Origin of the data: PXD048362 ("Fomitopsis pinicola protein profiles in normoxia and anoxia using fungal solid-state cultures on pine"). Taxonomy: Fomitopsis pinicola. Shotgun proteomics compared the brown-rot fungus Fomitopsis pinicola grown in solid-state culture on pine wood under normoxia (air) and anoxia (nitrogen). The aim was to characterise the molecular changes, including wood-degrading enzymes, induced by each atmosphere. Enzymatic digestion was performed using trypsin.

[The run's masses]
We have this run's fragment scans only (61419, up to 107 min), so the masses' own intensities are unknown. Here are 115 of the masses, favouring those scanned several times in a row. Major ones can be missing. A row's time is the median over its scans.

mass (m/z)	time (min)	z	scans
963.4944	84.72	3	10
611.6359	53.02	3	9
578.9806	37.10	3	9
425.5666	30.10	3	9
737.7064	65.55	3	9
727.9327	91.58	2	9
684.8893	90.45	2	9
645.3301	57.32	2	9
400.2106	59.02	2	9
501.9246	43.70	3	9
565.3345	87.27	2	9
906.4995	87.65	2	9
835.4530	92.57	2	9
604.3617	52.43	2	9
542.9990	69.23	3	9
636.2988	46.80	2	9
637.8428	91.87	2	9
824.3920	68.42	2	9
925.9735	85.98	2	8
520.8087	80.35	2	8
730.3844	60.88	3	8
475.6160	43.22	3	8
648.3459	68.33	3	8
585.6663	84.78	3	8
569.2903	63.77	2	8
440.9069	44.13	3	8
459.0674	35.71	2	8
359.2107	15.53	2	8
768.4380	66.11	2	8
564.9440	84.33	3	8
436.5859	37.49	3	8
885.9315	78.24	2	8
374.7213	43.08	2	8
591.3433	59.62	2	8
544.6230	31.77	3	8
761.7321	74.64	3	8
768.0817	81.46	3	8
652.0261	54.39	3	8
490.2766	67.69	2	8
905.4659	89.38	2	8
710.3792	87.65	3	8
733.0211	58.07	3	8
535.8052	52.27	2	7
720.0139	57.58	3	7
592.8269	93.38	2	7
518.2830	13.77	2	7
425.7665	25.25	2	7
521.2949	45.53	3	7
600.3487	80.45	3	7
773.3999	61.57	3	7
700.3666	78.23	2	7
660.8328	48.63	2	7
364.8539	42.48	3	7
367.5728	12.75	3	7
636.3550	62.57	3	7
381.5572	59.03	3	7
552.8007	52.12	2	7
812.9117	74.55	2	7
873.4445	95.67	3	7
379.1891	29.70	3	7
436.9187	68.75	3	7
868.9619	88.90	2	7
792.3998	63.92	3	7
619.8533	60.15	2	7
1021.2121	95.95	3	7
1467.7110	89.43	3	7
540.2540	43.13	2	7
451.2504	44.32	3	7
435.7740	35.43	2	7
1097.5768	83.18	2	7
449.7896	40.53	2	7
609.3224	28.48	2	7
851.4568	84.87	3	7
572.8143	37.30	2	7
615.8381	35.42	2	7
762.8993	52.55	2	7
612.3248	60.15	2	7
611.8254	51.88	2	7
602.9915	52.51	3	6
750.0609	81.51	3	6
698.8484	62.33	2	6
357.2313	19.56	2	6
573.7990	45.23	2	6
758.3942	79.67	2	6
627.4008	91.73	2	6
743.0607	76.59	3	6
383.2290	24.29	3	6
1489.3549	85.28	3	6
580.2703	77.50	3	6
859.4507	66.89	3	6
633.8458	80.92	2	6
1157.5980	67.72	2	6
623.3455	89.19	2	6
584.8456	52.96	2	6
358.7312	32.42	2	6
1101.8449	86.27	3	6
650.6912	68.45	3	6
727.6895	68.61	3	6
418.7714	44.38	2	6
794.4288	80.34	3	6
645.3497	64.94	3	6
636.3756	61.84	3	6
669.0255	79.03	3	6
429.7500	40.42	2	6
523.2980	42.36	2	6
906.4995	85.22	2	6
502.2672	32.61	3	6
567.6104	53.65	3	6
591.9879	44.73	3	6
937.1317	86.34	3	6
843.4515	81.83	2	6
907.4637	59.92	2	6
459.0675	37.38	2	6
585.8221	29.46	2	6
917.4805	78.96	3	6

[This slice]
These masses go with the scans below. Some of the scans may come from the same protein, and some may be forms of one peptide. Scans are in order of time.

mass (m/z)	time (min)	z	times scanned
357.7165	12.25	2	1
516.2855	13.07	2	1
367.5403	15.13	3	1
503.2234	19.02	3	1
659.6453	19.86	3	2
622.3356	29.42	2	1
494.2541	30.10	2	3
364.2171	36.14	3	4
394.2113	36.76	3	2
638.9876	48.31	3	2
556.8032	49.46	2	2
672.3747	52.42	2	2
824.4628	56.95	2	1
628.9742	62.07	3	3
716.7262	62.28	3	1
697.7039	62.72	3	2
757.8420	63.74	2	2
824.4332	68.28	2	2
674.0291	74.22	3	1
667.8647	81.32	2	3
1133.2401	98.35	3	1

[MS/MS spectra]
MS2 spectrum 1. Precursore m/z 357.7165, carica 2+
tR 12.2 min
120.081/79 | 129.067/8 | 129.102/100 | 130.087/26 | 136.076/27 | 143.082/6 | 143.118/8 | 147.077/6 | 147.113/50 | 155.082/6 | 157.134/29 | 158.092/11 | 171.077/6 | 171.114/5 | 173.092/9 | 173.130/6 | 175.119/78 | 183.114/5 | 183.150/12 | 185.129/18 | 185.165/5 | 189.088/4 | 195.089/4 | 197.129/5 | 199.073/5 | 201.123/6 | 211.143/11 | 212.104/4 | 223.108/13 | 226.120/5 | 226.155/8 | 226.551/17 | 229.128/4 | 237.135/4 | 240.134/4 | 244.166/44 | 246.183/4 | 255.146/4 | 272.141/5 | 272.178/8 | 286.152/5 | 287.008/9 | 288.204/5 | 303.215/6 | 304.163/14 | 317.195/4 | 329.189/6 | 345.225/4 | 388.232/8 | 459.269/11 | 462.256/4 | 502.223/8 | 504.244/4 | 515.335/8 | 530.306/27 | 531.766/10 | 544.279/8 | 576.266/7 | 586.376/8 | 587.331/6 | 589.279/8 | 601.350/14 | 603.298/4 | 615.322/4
Assigned peaks: 175.119 -> y1 | 317.195 -> y3 | 388.232 -> y4 | 459.269 -> y5 | 530.306 -> y6 | 601.350 -> y7 | 185.129 -> b2 | 158.092 -> y1-NH3 | 229.128 -> y2-NH3 | 157.134 -> a2
Proposed sequence: LAAAAAAR
Estimated confidence: very strong, 99%
From: 60S ribosomal protein L7 (FOMPIDRAFT_1024565, S8E162, Fomitopsis schrenkii)

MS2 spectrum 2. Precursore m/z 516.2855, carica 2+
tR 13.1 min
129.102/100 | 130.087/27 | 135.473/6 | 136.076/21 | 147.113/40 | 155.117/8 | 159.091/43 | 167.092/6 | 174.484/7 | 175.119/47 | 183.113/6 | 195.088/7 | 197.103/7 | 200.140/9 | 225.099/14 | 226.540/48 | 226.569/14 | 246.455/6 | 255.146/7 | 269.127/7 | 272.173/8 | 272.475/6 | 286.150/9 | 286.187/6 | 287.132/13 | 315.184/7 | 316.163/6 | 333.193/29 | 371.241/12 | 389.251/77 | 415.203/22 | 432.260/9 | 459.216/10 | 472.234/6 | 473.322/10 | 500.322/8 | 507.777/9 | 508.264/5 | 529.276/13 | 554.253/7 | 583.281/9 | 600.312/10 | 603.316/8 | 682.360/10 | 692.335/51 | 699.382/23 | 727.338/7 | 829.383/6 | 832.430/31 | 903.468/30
Assigned peaks: 147.113 -> y1 | 333.193 -> y2 | 432.260 -> y3 | 832.430 -> y7 | 903.468 -> y8 | 200.140 -> b2 | 600.312 -> b6 | 699.382 -> b7 | 129.102 -> y1-H2O | 130.087 -> y1-NH3 | 315.184 -> y2-H2O | 316.163 -> y2-NH3 | 183.113 -> b2-NH3 | 583.281 -> b6-NH3 | 682.360 -> b7-NH3 | 507.777 -> parent-NH3++ | 159.091 -> imm. W
Proposed sequence: KAGNTQVWK
Estimated confidence: very strong, 99%
From: Clathrin heavy chain (FOMPIDRAFT_98027, S8FRR9, Fomitopsis schrenkii)

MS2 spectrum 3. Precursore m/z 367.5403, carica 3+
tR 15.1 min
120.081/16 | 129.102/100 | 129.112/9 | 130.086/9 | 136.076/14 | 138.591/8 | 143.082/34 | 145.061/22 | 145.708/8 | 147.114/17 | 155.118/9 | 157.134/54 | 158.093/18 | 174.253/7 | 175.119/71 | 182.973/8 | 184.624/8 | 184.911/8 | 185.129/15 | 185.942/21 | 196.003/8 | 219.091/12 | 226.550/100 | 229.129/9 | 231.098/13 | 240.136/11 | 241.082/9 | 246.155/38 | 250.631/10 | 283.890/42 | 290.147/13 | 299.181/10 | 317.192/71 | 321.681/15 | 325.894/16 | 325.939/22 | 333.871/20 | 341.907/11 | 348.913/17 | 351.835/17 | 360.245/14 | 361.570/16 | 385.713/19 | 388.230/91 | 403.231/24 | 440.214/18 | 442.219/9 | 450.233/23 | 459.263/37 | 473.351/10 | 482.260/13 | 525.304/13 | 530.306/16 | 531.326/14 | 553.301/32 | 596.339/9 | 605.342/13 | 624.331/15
Relative to scan 1, the neutral mass is about 386.18 Da heavier. Shared peaks include that scan's y1, y3, y4, y5 and y6.
Assigned peaks: 175.119 -> y1 | 246.155 -> y2 | 317.192 -> y3 | 388.230 -> y4 | 459.263 -> y5 | 530.306 -> y6 | 321.681 -> b6++ | 158.093 -> y1-NH3 | 229.129 -> y2-NH3 | 299.181 -> y3-H2O | 241.082 -> b2-H2O | 482.260 -> b4-H2O | 553.301 -> b5-H2O | 624.331 -> b6-H2O | 231.098 -> a2 | 129.112 -> imm. R
Proposed sequence: EEKLAAAAAAR
Estimated confidence: very strong, 99%
From: 60S ribosomal protein L7 (FOMPIDRAFT_1024565, S8E162, Fomitopsis schrenkii)

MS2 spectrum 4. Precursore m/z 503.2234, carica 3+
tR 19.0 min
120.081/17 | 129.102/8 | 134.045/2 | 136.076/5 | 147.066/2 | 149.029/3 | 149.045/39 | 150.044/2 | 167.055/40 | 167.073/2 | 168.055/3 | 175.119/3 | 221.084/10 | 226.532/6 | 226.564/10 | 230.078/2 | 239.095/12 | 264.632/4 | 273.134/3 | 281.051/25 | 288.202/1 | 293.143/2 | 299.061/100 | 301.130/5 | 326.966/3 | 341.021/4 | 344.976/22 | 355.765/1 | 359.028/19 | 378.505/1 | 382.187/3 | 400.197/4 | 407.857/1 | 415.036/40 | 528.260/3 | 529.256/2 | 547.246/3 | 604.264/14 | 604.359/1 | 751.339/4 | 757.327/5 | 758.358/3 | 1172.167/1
Assigned peaks: 547.246 -> y4 | 604.264 -> y5 | 751.339 -> y6 | 301.130 -> b2 | 400.197 -> b3 | 528.260 -> b4 | 264.632 -> b4++ | 293.143 -> b5++ | 757.327 -> b7 | 382.187 -> b3-H2O | 273.134 -> a2 | 120.081 -> imm. F | 136.076 -> imm. Y
Proposed sequence: HYVQGGDFGNREE
Estimated confidence: strong, 95%
From: 60S ribosomal protein L7 (FOMPIDRAFT_1024565, S8E162, Fomitopsis schrenkii)

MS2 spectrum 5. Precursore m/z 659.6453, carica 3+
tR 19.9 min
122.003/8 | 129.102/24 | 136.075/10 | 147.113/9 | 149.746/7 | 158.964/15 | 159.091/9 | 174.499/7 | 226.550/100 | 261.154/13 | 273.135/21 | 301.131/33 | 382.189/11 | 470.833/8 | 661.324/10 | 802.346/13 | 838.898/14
Assigned peaks: 147.113 -> y1 | 261.154 -> y2 | 838.898 -> y15++ | 301.131 -> b2 | 802.346 -> b14++ | 129.102 -> y1-H2O | 382.189 -> b3-H2O | 273.135 -> a2 | 136.075 -> imm. Y
Proposed sequence: HYVQGGDFGNREENINK
Estimated confidence: strong, 90%
From: 60S ribosomal protein L7 (FOMPIDRAFT_1024565, S8E162, Fomitopsis schrenkii)

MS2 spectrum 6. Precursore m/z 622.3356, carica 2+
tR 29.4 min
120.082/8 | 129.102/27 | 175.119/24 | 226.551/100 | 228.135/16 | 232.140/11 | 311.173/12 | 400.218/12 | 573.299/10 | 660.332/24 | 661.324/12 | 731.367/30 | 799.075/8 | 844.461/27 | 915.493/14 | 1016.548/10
Assigned peaks: 175.119 -> y1 | 573.299 -> y5 | 660.332 -> y6 | 731.367 -> y7 | 844.461 -> y8 | 915.493 -> y9 | 1016.548 -> y10 | 228.135 -> b2 | 400.218 -> b4 | 311.173 -> b3-H2O
Proposed sequence: INTALASPEATR
Estimated confidence: very strong, 99%
From: MI domain-containing protein (FOMPIDRAFT_1146531, S8E5P2, Fomitopsis schrenkii)

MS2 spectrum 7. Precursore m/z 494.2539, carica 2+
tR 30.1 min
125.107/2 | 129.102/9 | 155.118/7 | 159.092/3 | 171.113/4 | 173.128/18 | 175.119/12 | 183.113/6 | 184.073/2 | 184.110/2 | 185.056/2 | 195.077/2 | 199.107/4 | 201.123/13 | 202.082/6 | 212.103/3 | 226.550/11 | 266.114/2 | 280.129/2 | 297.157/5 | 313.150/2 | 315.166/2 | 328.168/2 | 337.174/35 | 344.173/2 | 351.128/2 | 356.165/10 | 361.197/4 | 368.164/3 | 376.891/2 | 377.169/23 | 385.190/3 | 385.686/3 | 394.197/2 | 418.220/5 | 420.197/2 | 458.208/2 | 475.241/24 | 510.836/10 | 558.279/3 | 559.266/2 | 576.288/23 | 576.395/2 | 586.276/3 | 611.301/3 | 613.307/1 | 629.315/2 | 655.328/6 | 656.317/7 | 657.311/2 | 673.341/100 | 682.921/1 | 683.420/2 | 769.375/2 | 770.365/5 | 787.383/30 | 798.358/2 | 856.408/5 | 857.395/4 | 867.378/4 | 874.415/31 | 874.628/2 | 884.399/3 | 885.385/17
Assigned peaks: 175.119 -> y1 | 361.197 -> y2 | 418.220 -> y3 | 475.241 -> y4 | 576.288 -> y5 | 673.341 -> y6 | 337.174 -> y6++ | 787.383 -> y7 | 394.197 -> y7++ | 874.415 -> y8 | 201.123 -> b2 | 315.166 -> b3 | 344.173 -> y2-NH3 | 558.279 -> y5-H2O | 559.266 -> y5-NH3 | 655.328 -> y6-H2O | 656.317 -> y6-NH3 | 328.168 -> y6-H2O++ | 769.375 -> y7-H2O | 385.190 -> y7-H2O++ | 385.686 -> y7-NH3++ | 856.408 -> y8-H2O | 857.395 -> y8-NH3 | 183.113 -> b2-H2O | 297.157 -> b3-H2O | 173.128 -> a2 | 171.113 -> int. PT-CO | 184.073 -> int. SN-H2O | 184.110 -> int. NP-CO | 199.107 -> int. PT | 202.082 -> int. SN | 212.103 -> int. NP | 313.150 -> int. NPT | 159.092 -> imm. W
Proposed sequence: LSNPTGGWR
Estimated confidence: very strong, 99%
From: 60S ribosomal protein L7 (FOMPIDRAFT_1024565, S8E162, Fomitopsis schrenkii)

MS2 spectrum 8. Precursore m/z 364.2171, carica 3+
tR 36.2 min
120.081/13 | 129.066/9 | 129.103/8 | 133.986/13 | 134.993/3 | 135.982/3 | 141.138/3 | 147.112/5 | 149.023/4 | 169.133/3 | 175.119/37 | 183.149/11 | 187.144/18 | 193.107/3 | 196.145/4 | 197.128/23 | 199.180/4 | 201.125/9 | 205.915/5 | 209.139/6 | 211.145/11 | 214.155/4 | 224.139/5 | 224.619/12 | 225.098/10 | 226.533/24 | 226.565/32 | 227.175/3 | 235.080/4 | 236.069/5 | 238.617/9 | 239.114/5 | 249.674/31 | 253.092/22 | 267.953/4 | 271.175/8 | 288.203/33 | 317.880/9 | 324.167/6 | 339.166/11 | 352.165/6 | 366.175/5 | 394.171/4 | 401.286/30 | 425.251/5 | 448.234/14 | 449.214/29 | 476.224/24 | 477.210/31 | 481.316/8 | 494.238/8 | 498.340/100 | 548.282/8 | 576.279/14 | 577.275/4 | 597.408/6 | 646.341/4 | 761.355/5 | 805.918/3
Assigned peaks: 175.119 -> y1 | 288.203 -> y2 | 401.286 -> y3 | 498.340 -> y4 | 249.674 -> y4++ | 597.408 -> y5 | 425.251 -> y7++ | 494.238 -> b4 | 271.175 -> y2-NH3 | 481.316 -> y4-NH3 | 224.139 -> b2-H2O | 339.166 -> b3-H2O | 476.224 -> b4-H2O | 477.210 -> b4-NH3 | 238.617 -> b4-H2O++ | 576.279 -> b5-NH3 | 214.155 -> a2 | 169.133 -> int. VP-CO | 183.149 -> int. PL-CO | 197.128 -> int. VP | 199.180 -> int. LI-CO | 211.145 -> int. PL | 225.098 -> int. DH-CO | 227.175 -> int. LI | 253.092 -> int. DH | 366.175 -> int. IDH | 449.214 -> int. DHVP
Proposed sequence: QIDHVPLIR
Estimated confidence: very strong, 99%
From: Clathrin heavy chain (FOMPIDRAFT_98027, S8FRR9, Fomitopsis schrenkii)

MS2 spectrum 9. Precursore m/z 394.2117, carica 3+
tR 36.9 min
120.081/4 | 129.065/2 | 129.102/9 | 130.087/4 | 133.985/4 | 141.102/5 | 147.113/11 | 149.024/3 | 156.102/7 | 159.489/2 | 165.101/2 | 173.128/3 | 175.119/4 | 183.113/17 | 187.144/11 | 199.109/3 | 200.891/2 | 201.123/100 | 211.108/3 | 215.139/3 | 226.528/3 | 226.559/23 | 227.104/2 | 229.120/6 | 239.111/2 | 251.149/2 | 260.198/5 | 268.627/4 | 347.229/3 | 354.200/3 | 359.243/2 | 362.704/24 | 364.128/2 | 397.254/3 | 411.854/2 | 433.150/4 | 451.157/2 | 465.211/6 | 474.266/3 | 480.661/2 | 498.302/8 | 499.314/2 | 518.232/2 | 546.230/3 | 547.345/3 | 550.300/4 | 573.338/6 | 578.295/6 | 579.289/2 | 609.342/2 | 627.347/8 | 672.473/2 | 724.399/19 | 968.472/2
Assigned peaks: 147.113 -> y1 | 260.198 -> y2 | 397.254 -> y3 | 498.302 -> y4 | 627.347 -> y5 | 724.399 -> y6 | 362.704 -> y6++ | 229.120 -> b2 | 129.102 -> y1-H2O | 130.087 -> y1-NH3 | 609.342 -> y5-H2O | 211.108 -> b2-H2O | 201.123 -> a2 | 199.109 -> int. PE-CO | 227.104 -> int. PE | 251.149 -> int. HL | 465.211 -> int. PETH | 578.295 -> int. PETHL
Proposed sequence: DIEVPETHLK
Estimated confidence: very strong, 99%
From: 60S ribosomal protein L7 (FOMPIDRAFT_1024565, S8E162, Fomitopsis schrenkii)

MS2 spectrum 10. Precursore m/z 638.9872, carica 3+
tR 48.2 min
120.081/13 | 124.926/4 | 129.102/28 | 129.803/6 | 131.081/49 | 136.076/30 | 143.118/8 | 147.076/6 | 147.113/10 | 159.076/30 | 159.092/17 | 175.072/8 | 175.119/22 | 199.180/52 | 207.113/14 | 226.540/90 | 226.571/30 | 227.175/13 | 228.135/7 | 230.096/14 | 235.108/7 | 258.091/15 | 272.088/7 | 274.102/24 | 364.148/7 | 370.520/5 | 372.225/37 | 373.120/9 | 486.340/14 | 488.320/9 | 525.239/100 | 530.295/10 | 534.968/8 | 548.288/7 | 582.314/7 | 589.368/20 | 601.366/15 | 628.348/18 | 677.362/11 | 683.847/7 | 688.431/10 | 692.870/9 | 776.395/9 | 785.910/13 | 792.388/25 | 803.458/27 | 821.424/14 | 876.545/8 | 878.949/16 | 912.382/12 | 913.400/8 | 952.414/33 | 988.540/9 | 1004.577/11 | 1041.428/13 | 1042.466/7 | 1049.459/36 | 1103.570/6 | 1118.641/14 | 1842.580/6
Assigned peaks: 175.119 -> y1 | 486.340 -> y4 | 601.366 -> y5 | 1004.577 -> y8 | 1118.641 -> y9 | 628.348 -> y10++ | 692.870 -> y11++ | 785.910 -> y12++ | 821.424 -> y13++ | 878.949 -> y14++ | 159.076 -> b2 | 274.102 -> b3 | 131.081 -> a2 | 120.081 -> imm. F | 159.092 -> imm. W
Proposed sequence: SADAWEHNQFKDVIVR
Estimated confidence: very strong, 99%
From: Clathrin heavy chain (FOMPIDRAFT_98027, S8FRR9, Fomitopsis schrenkii)
Probable co-eluting peptide: IIPC(cam)DFGTPGAK [z=2] - 147.113 -> y1 | 227.175 -> b2 | 372.225 -> y4 | 530.295 -> y6 | 677.362 -> y7 | 792.388 -> y8 | 952.414 -> y9

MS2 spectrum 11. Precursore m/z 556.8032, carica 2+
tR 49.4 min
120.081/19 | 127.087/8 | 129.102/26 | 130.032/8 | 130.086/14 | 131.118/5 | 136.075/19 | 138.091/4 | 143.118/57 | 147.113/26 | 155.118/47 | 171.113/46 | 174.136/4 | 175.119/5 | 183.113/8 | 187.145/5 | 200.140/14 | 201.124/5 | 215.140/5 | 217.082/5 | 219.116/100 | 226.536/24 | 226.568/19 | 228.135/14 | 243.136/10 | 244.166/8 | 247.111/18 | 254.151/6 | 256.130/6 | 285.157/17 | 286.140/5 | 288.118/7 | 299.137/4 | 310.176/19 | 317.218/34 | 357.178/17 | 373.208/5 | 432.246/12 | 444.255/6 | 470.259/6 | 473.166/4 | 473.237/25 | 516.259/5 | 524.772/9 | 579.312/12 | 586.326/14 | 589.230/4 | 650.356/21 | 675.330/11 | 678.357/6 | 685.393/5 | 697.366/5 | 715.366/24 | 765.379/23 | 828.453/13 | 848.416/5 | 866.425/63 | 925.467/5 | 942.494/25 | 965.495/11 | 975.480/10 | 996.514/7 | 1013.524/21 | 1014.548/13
Assigned peaks: 147.113 -> y1 | 310.176 -> y2 | 473.237 -> y3 | 586.326 -> y4 | 715.366 -> y5 | 828.453 -> y6 | 942.494 -> y7 | 1013.524 -> y8 | 171.113 -> b2 | 285.157 -> b3 | 129.102 -> y1-H2O | 130.086 -> y1-NH3 | 697.366 -> y5-H2O | 925.467 -> y7-NH3 | 996.514 -> y8-NH3 | 143.118 -> a2 | 357.178 -> int. NIE | 470.259 -> int. NIEI | 136.075 -> imm. Y
Proposed sequence: VANIEIYYK
Estimated confidence: very strong, 99%
From: Clathrin heavy chain (FOMPIDRAFT_98027, S8FRR9, Fomitopsis schrenkii)
Probable co-eluting peptide: M(ox)VTDAFDGLK [z=2] - 247.111 -> b2 | 317.218 -> y3 | 432.246 -> y4 | 579.312 -> y5 | 765.379 -> y7 | 866.425 -> y8 | 965.495 -> y9

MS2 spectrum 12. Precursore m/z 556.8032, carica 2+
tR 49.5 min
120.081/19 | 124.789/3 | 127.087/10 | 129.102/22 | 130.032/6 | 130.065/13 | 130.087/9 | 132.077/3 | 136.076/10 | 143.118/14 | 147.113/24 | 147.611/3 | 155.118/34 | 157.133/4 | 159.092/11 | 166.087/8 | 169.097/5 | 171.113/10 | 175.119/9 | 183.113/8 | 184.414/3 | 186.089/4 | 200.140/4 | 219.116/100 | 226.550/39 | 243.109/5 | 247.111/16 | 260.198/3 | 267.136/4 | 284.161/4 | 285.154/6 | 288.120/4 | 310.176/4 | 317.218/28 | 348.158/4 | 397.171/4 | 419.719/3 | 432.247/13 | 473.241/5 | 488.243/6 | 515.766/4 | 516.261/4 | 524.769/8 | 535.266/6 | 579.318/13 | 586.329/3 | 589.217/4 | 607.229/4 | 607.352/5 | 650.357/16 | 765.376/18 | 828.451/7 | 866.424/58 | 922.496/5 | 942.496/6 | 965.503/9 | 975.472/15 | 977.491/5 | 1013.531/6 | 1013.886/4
The same precursor as scan 11 and at about the same time. The peaks in common include that scan's b3, y1, y2, y3, y4, y6, y7 and y8.
Assigned peaks: 147.113 -> y1 | 310.176 -> y2 | 473.241 -> y3 | 586.329 -> y4 | 828.451 -> y6 | 942.496 -> y7 | 1013.531 -> y8 | 171.113 -> b2 | 285.154 -> b3 | 129.102 -> y1-H2O | 130.087 -> y1-NH3 | 143.118 -> a2 | 136.076 -> imm. Y
Proposed sequence: VANIEIYYK
Estimated confidence: very strong, 99%
From: Clathrin heavy chain (FOMPIDRAFT_98027, S8FRR9, Fomitopsis schrenkii)
Probable co-eluting peptide: M(ox)VTDAFDGLK [z=2] - 247.111 -> b2 | 260.198 -> y2 | 317.218 -> y3 | 348.158 -> b3 | 432.247 -> y4 | 579.318 -> y5 | 765.376 -> y7 | 866.424 -> y8

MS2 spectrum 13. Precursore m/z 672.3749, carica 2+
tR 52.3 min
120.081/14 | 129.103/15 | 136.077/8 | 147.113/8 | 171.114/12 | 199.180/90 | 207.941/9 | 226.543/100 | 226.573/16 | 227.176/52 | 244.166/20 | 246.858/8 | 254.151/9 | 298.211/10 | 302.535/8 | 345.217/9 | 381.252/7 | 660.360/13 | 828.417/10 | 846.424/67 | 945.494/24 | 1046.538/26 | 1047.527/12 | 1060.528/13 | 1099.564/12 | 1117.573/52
Assigned peaks: 147.113 -> y1 | 244.166 -> y2 | 345.217 -> y3 | 660.360 -> y6 | 846.424 -> y8 | 945.494 -> y9 | 1046.538 -> y10 | 1117.573 -> y11 | 227.176 -> b2 | 298.211 -> b3 | 129.103 -> y1-H2O | 828.417 -> y8-H2O | 1099.564 -> y11-H2O | 381.252 -> b4-H2O | 199.180 -> a2
Proposed sequence: LLATVGESLDTPK
Estimated confidence: very strong, 99%
From: MI domain-containing protein (FOMPIDRAFT_1146531, S8E5P2, Fomitopsis schrenkii)

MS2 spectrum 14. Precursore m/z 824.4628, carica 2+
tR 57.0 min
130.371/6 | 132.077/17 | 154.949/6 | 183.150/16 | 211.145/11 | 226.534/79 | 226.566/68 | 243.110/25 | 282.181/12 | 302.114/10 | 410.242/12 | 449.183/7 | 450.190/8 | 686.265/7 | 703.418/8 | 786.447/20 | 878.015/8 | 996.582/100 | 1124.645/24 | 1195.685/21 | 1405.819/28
Assigned peaks: 786.447 -> y8 | 996.582 -> y10 | 1124.645 -> y11 | 1195.685 -> y12 | 1405.819 -> y14 | 703.418 -> y14++ | 243.110 -> b2 | 183.150 -> int. PI-CO | 211.145 -> int. PI | 282.181 -> int. PIA | 410.242 -> int. QPIA
Proposed sequence: NQPIAQPLPSALATAR
Estimated confidence: strong, 90%
From: MI domain-containing protein (FOMPIDRAFT_1146531, S8E5P2, Fomitopsis schrenkii)

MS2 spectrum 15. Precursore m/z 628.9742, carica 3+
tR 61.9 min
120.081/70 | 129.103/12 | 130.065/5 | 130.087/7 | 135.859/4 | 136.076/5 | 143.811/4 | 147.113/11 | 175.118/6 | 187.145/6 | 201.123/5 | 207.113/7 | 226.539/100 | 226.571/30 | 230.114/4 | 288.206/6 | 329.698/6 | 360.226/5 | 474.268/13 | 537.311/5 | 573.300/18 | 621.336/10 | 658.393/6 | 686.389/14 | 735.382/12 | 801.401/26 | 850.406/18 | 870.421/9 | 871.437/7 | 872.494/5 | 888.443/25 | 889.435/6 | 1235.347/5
Assigned peaks: 147.113 -> y1 | 360.226 -> y3 | 474.268 -> y4 | 621.336 -> y5 | 735.382 -> y6 | 850.406 -> y7 | 573.300 -> b5 | 686.389 -> b6 | 888.443 -> b8 | 129.103 -> y1-H2O | 130.087 -> y1-NH3 | 187.145 -> a2 | 658.393 -> a6 | 201.123 -> int. SI | 120.081 -> imm. F
Proposed sequence: TLRDSIDSFDNFNNVK
Estimated confidence: very strong, 99%
From: Clathrin heavy chain (FOMPIDRAFT_98027, S8FRR9, Fomitopsis schrenkii)

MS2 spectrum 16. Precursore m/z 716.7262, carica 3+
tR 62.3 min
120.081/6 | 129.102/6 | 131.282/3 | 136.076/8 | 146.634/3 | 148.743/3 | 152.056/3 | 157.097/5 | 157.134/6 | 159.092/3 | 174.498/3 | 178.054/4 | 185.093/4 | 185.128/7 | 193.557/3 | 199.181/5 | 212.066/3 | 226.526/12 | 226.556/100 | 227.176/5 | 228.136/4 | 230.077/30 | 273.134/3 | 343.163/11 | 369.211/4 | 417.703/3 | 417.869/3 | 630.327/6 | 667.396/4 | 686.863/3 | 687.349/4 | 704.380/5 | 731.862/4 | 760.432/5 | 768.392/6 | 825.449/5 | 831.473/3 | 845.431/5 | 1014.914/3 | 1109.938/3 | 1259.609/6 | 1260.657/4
Assigned peaks: 760.432 -> y7 | 831.473 -> y8 | 1259.609 -> y12 | 630.327 -> y12++ | 686.863 -> y13++ | 768.392 -> y14++ | 185.128 -> b2 | 129.102 -> y1-H2O | 369.211 -> b4-H2O | 157.134 -> a2 | 136.076 -> imm. Y
Proposed sequence: LATTLIYLGENQAAVESARK
Estimated confidence: strong, 90%
From: Clathrin heavy chain (FOMPIDRAFT_98027, S8FRR9, Fomitopsis schrenkii)

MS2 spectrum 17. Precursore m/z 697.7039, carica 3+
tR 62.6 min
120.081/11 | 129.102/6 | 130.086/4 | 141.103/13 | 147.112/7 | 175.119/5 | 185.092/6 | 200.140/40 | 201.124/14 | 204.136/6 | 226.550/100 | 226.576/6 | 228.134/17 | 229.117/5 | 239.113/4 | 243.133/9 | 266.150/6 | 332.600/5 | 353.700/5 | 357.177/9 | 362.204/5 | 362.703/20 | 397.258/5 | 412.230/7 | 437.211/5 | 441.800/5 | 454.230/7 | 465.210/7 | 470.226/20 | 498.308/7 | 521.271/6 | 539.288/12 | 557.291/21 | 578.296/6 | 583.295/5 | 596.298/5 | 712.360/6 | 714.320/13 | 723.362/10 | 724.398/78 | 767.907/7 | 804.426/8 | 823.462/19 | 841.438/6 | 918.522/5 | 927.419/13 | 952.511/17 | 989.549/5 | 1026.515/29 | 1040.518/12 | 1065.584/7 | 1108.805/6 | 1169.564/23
Relative to scan 9, the neutral mass is about 910.48 Da heavier. Recurring here: scan 9's y1, y3, y4, y6 and y6++.
Assigned peaks: 147.112 -> y1 | 397.258 -> y3 | 498.308 -> y4 | 724.398 -> y6 | 362.703 -> y6++ | 823.462 -> y7 | 412.230 -> y7++ | 952.511 -> y8 | 1065.584 -> y9 | 767.907 -> y14++ | 357.177 -> b4 | 557.291 -> b6 | 1026.515 -> b11 | 129.102 -> y1-H2O | 130.086 -> y1-NH3 | 353.700 -> y6-H2O++ | 539.288 -> b6-H2O | 723.362 -> b8-H2O | 141.103 -> a2 | 228.134 -> a3 | 185.092 -> int. PS | 201.124 -> int. TV | 229.117 -> int. DI | 239.113 -> int. TH | 243.133 -> int. IE | 465.210 -> int. PETH | 470.226 -> int. PSVAD | 578.296 -> int. PETHL
Proposed sequence: APSTTVPSVADIEVPETHLK
Estimated confidence: strong, 90%
From: 60S ribosomal protein L7 (FOMPIDRAFT_1024565, S8E162, Fomitopsis schrenkii)

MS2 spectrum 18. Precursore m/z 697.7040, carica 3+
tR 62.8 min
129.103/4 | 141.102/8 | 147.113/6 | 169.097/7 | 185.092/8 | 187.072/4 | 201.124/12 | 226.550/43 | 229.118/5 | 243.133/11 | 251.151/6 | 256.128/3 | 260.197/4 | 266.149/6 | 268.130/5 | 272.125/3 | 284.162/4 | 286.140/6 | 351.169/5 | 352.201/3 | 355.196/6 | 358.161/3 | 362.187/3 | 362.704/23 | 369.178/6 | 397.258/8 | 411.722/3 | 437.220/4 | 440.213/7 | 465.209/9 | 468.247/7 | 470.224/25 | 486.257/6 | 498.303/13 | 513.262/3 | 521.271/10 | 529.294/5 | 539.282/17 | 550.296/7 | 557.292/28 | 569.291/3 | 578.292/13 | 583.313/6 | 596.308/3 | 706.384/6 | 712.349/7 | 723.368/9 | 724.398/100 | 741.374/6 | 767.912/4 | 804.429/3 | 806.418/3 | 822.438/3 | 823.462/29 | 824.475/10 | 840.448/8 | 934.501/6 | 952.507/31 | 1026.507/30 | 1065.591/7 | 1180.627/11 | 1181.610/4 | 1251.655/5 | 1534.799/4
Same precursor as scan 17 and at about the same time. Recurring here: scan 17's y3, y4, y6, y6++, y7, y8, y9 and y14++.
Assigned peaks: 147.113 -> y1 | 260.197 -> y2 | 397.258 -> y3 | 498.303 -> y4 | 724.398 -> y6 | 362.704 -> y6++ | 823.462 -> y7 | 952.507 -> y8 | 1065.591 -> y9 | 1180.627 -> y10 | 1251.655 -> y11 | 1534.799 -> y14 | 767.912 -> y14++ | 169.097 -> b2 | 256.128 -> b3 | 557.292 -> b6 | 741.374 -> b8 | 840.448 -> b9 | 1026.507 -> b11 | 129.103 -> y1-H2O | 706.384 -> y6-H2O | 934.501 -> y8-H2O | 468.247 -> y8-NH3++ | 440.213 -> b5-H2O | 539.282 -> b6-H2O | 723.368 -> b8-H2O | 822.438 -> b9-H2O | 141.102 -> a2 | 529.294 -> a6 | 185.092 -> int. PS | 187.072 -> int. AD | 201.124 -> int. TV | 229.118 -> int. DI | 243.133 -> int. IE | 251.151 -> int. HL | 266.149 -> int. VPS-H2O | 268.130 -> int. PST-H2O | 284.162 -> int. VPS | 286.140 -> int. PST | 352.201 -> int. THL | 355.196 -> int. PSVA | 358.161 -> int. DIE | 465.209 -> int. PETH | 470.224 -> int. PSVAD | 486.257 -> int. PSTTV | 578.292 -> int. PETHL
Proposed sequence: APSTTVPSVADIEVPETHLK
Estimated confidence: very strong, 99%
From: 60S ribosomal protein L7 (FOMPIDRAFT_1024565, S8E162, Fomitopsis schrenkii)

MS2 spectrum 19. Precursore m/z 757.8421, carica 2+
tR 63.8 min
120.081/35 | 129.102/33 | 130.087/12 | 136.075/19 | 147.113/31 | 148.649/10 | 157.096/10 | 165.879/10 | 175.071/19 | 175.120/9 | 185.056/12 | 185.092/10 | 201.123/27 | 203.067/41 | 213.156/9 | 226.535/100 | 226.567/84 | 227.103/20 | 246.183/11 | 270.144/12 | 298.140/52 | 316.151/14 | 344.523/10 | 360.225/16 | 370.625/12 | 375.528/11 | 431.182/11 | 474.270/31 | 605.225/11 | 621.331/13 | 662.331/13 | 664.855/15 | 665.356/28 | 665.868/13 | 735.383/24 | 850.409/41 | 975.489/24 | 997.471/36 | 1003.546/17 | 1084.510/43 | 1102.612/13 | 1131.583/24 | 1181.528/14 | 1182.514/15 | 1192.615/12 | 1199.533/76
Against scan 15, the neutral mass is about 370.23 Da lighter. The peaks in common include scan 15's y1, y3, y4, y5, y6 and y7. Shifted by that mass: scan 15's b5 to 203.067 (b2 here), b6 to 316.151 (b3 here).
Assigned peaks: 147.113 -> y1 | 246.183 -> y2 | 360.225 -> y3 | 474.270 -> y4 | 621.331 -> y5 | 735.383 -> y6 | 850.409 -> y7 | 997.471 -> y8 | 1084.510 -> y9 | 1199.533 -> y10 | 203.067 -> b2 | 316.151 -> b3 | 431.182 -> b4 | 129.102 -> y1-H2O | 130.087 -> y1-NH3 | 1181.528 -> y10-H2O | 1182.514 -> y10-NH3 | 185.056 -> b2-H2O | 298.140 -> b3-H2O | 175.071 -> a2 | 201.123 -> int. SI | 120.081 -> imm. F
Proposed sequence: DSIDSFDNFNNVK
Estimated confidence: very strong, 99%
From: Clathrin heavy chain (FOMPIDRAFT_98027, S8FRR9, Fomitopsis schrenkii)

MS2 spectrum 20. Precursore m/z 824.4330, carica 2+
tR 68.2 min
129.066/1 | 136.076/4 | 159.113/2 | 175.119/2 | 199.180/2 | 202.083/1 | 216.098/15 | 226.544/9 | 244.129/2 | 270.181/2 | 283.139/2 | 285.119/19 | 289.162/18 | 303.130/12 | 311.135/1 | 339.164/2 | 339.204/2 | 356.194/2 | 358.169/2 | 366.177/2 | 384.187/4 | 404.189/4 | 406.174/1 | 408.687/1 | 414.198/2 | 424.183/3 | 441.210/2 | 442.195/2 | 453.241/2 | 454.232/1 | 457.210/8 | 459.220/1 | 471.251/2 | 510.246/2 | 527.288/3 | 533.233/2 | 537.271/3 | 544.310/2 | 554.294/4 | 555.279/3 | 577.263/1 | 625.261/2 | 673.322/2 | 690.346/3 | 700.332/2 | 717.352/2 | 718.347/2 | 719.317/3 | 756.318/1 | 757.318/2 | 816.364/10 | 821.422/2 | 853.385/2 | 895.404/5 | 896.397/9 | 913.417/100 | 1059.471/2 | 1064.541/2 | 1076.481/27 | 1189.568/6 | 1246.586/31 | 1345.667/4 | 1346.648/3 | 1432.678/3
Assigned peaks: 175.119 -> y1 | 821.422 -> y7 | 1064.541 -> y10 | 471.251 -> b4 | 554.294 -> y5-NH3 | 717.352 -> y6-NH3 | 453.241 -> b4-H2O | 199.180 -> a2 | 136.076 -> imm. Y
Proposed sequence: IIEDLGSVSYPEGIR
Estimated confidence: strong, 90%
From: MI domain-containing protein (FOMPIDRAFT_1146531, S8E5P2, Fomitopsis schrenkii)
Probable co-eluting peptide: TNSVGLYPPWEDGGR [z=2] - 216.098 -> b2 | 289.162 -> y3 | 303.130 -> b3 | 404.189 -> y4 | 459.220 -> b5 | 533.233 -> y5 | 816.364 -> y7 | 913.417 -> y8 | 1076.481 -> y9 | 1189.568 -> y10 | 1246.586 -> y11 | 1432.678 -> y13

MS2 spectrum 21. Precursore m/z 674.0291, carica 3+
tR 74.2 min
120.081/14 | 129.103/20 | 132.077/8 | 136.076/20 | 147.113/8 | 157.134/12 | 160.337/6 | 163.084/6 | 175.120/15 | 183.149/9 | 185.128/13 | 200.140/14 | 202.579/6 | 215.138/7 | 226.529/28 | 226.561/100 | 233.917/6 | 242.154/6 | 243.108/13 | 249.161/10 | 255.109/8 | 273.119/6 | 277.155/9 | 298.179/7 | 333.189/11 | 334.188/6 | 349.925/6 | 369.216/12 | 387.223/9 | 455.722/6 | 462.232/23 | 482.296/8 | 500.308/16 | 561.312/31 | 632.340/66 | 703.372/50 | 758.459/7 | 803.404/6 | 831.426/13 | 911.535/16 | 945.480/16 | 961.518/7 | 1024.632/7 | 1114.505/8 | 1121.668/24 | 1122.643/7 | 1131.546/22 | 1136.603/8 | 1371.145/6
Against scan 16, this peptide measures about 128.09 Da lighter. The peaks in common include scan 16's b2. Moved by the same mass: scan 16's y7 to 632.340 (y6 here), y8 to 703.372 (y7 here).
Assigned peaks: 175.120 -> y1 | 333.189 -> y3 | 462.232 -> y4 | 632.340 -> y6 | 703.372 -> y7 | 831.426 -> y8 | 945.480 -> y9 | 1131.546 -> y11 | 185.128 -> b2 | 387.223 -> b4 | 500.308 -> b5 | 1114.505 -> y11-NH3 | 369.216 -> b4-H2O | 482.296 -> b5-H2O | 758.459 -> b7-H2O | 157.134 -> a2 | 215.138 -> int. TL | 243.108 -> int. NQ | 249.161 -> int. IY-CO | 277.155 -> int. IY | 136.076 -> imm. Y
Proposed sequence: LATTLIYLGENQAAVESAR
Estimated confidence: very strong, 99%
From: Clathrin heavy chain (FOMPIDRAFT_98027, S8FRR9, Fomitopsis schrenkii)

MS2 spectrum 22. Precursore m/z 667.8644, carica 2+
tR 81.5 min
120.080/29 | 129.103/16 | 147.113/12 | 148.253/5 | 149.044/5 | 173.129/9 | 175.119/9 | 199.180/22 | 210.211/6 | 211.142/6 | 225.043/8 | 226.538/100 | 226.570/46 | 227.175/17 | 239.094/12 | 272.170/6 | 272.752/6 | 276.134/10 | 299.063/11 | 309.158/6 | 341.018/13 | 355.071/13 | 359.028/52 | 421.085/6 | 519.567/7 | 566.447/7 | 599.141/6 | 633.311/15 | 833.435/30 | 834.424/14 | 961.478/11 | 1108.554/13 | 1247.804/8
Assigned peaks: 175.119 -> y1 | 633.311 -> y5 | 833.435 -> y7 | 961.478 -> y8 | 1108.554 -> y9 | 227.175 -> b2 | 199.180 -> a2 | 120.080 -> imm. F
Proposed sequence: LLFQSISNWAR
Estimated confidence: very strong, 99%
From: Clathrin heavy chain (FOMPIDRAFT_98027, S8FRR9, Fomitopsis schrenkii)

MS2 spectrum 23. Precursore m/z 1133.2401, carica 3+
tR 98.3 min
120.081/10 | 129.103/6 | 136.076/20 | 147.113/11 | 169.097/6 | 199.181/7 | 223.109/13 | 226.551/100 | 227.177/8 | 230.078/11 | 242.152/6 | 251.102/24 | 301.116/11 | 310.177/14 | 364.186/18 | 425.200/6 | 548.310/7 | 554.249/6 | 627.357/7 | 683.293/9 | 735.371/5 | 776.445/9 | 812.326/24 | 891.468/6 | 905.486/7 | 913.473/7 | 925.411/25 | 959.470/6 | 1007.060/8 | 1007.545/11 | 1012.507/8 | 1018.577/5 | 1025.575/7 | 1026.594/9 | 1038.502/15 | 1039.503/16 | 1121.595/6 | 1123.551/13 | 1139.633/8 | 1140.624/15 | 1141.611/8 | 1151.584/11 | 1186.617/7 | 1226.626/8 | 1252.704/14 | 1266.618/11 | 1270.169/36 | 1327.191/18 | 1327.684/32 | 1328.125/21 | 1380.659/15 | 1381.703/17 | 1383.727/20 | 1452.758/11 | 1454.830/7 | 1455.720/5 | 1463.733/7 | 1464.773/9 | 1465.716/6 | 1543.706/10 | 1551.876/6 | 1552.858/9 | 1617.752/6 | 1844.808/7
Assigned peaks: 147.113 -> y1 | 310.177 -> y2 | 425.200 -> y3 | 554.249 -> y4 | 683.293 -> y5 | 812.326 -> y6 | 925.411 -> y7 | 1038.502 -> y8 | 1151.584 -> y9 | 1266.618 -> y10 | 1380.659 -> y11 | 1543.706 -> y12 | 251.102 -> b2 | 364.186 -> b3 | 548.310 -> b5 | 1025.575 -> b9 | 1139.633 -> b10 | 1252.704 -> b11 | 1452.758 -> b13 | 1551.876 -> b14 | 776.445 -> b14++ | 129.103 -> y1-H2O | 1121.595 -> b10-H2O | 1226.626 -> b22-H2O++ | 223.109 -> a2 | 301.116 -> int. NDA | 136.076 -> imm. Y | 1039.503 -> y8 M+1
Proposed sequence: SYLIAVQHLNIEAVNDAYNDLLIEEEDYK with an M+3 precursor
Estimated confidence: weak, 45%
Lower-ranked matches: SYLIAVQHLNIEAVN(deam)DAYNDLLIEEEDYK with an M+2 precursor (weak, 40%)
A deamidated peptide is hard to tell from a heavier isotope of the unmodified one.
From: Clathrin heavy chain (FOMPIDRAFT_98027, S8FRR9, Fomitopsis schrenkii)

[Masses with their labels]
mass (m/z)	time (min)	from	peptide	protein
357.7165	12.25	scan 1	LAAAAAAR	60S ribosomal protein L7 (S8E162)
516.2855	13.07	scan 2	KAGNTQVWK	Clathrin heavy chain (S8FRR9)
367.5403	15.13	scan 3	EEKLAAAAAAR	60S ribosomal protein L7 (S8E162)
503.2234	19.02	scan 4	HYVQGGDFGNREE	60S ribosomal protein L7 (S8E162)
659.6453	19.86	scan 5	HYVQGGDFGNREENINK	60S ribosomal protein L7 (S8E162)
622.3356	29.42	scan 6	INTALASPEATR	MI domain-containing protein (S8E5P2)
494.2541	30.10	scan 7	LSNPTGGWR	60S ribosomal protein L7 (S8E162)
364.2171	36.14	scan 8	QIDHVPLIR	Clathrin heavy chain (S8FRR9)
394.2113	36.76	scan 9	DIEVPETHLK	60S ribosomal protein L7 (S8E162)
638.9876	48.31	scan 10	SADAWEHNQFKDVIVR	Clathrin heavy chain (S8FRR9)
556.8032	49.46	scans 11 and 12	VANIEIYYK	Clathrin heavy chain (S8FRR9)
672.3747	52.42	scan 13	LLATVGESLDTPK	MI domain-containing protein (S8E5P2)
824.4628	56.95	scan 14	NQPIAQPLPSALATAR	MI domain-containing protein (S8E5P2)
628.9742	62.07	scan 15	TLRDSIDSFDNFNNVK	Clathrin heavy chain (S8FRR9)
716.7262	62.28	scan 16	LATTLIYLGENQAAVESARK	Clathrin heavy chain (S8FRR9)
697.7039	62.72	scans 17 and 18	APSTTVPSVADIEVPETHLK	60S ribosomal protein L7 (S8E162)
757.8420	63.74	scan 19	DSIDSFDNFNNVK	Clathrin heavy chain (S8FRR9)
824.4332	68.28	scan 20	IIEDLGSVSYPEGIR	MI domain-containing protein (S8E5P2)
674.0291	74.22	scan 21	LATTLIYLGENQAAVESAR	Clathrin heavy chain (S8FRR9)
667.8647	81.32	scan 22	LLFQSISNWAR	Clathrin heavy chain (S8FRR9)
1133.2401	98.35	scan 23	SYLIAVQHLNIEAVNDAYNDLLIEEEDYK with an M+3 precursor (uncertain)	Clathrin heavy chain (S8FRR9)

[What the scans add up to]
- Scans 1, 3, 4, 5, 7, 9, 17 and 18: 7 peptides of 60S ribosomal protein L7 (FOMPIDRAFT_1024565, S8E162, Fomitopsis schrenkii). These scans cover residues 2-21, 31-41, 214-222 and 228-244 of its 250 residues.
- Scans 2, 8, 10, 11, 12, 15, 16, 19, 21, 22 and 23: 10 peptides of Clathrin heavy chain (FOMPIDRAFT_98027, S8FRR9, Fomitopsis schrenkii). These scans cover residues 1222-1260, 1388-1412 and 1447-1500 of its 1686 residues.
- Scans 6, 13, 14 and 20: 4 peptides of MI domain-containing protein (FOMPIDRAFT_1146531, S8E5P2, Fomitopsis schrenkii). These scans cover residues 606-617, 631-661 and 1093-1105 of its 1474 residues.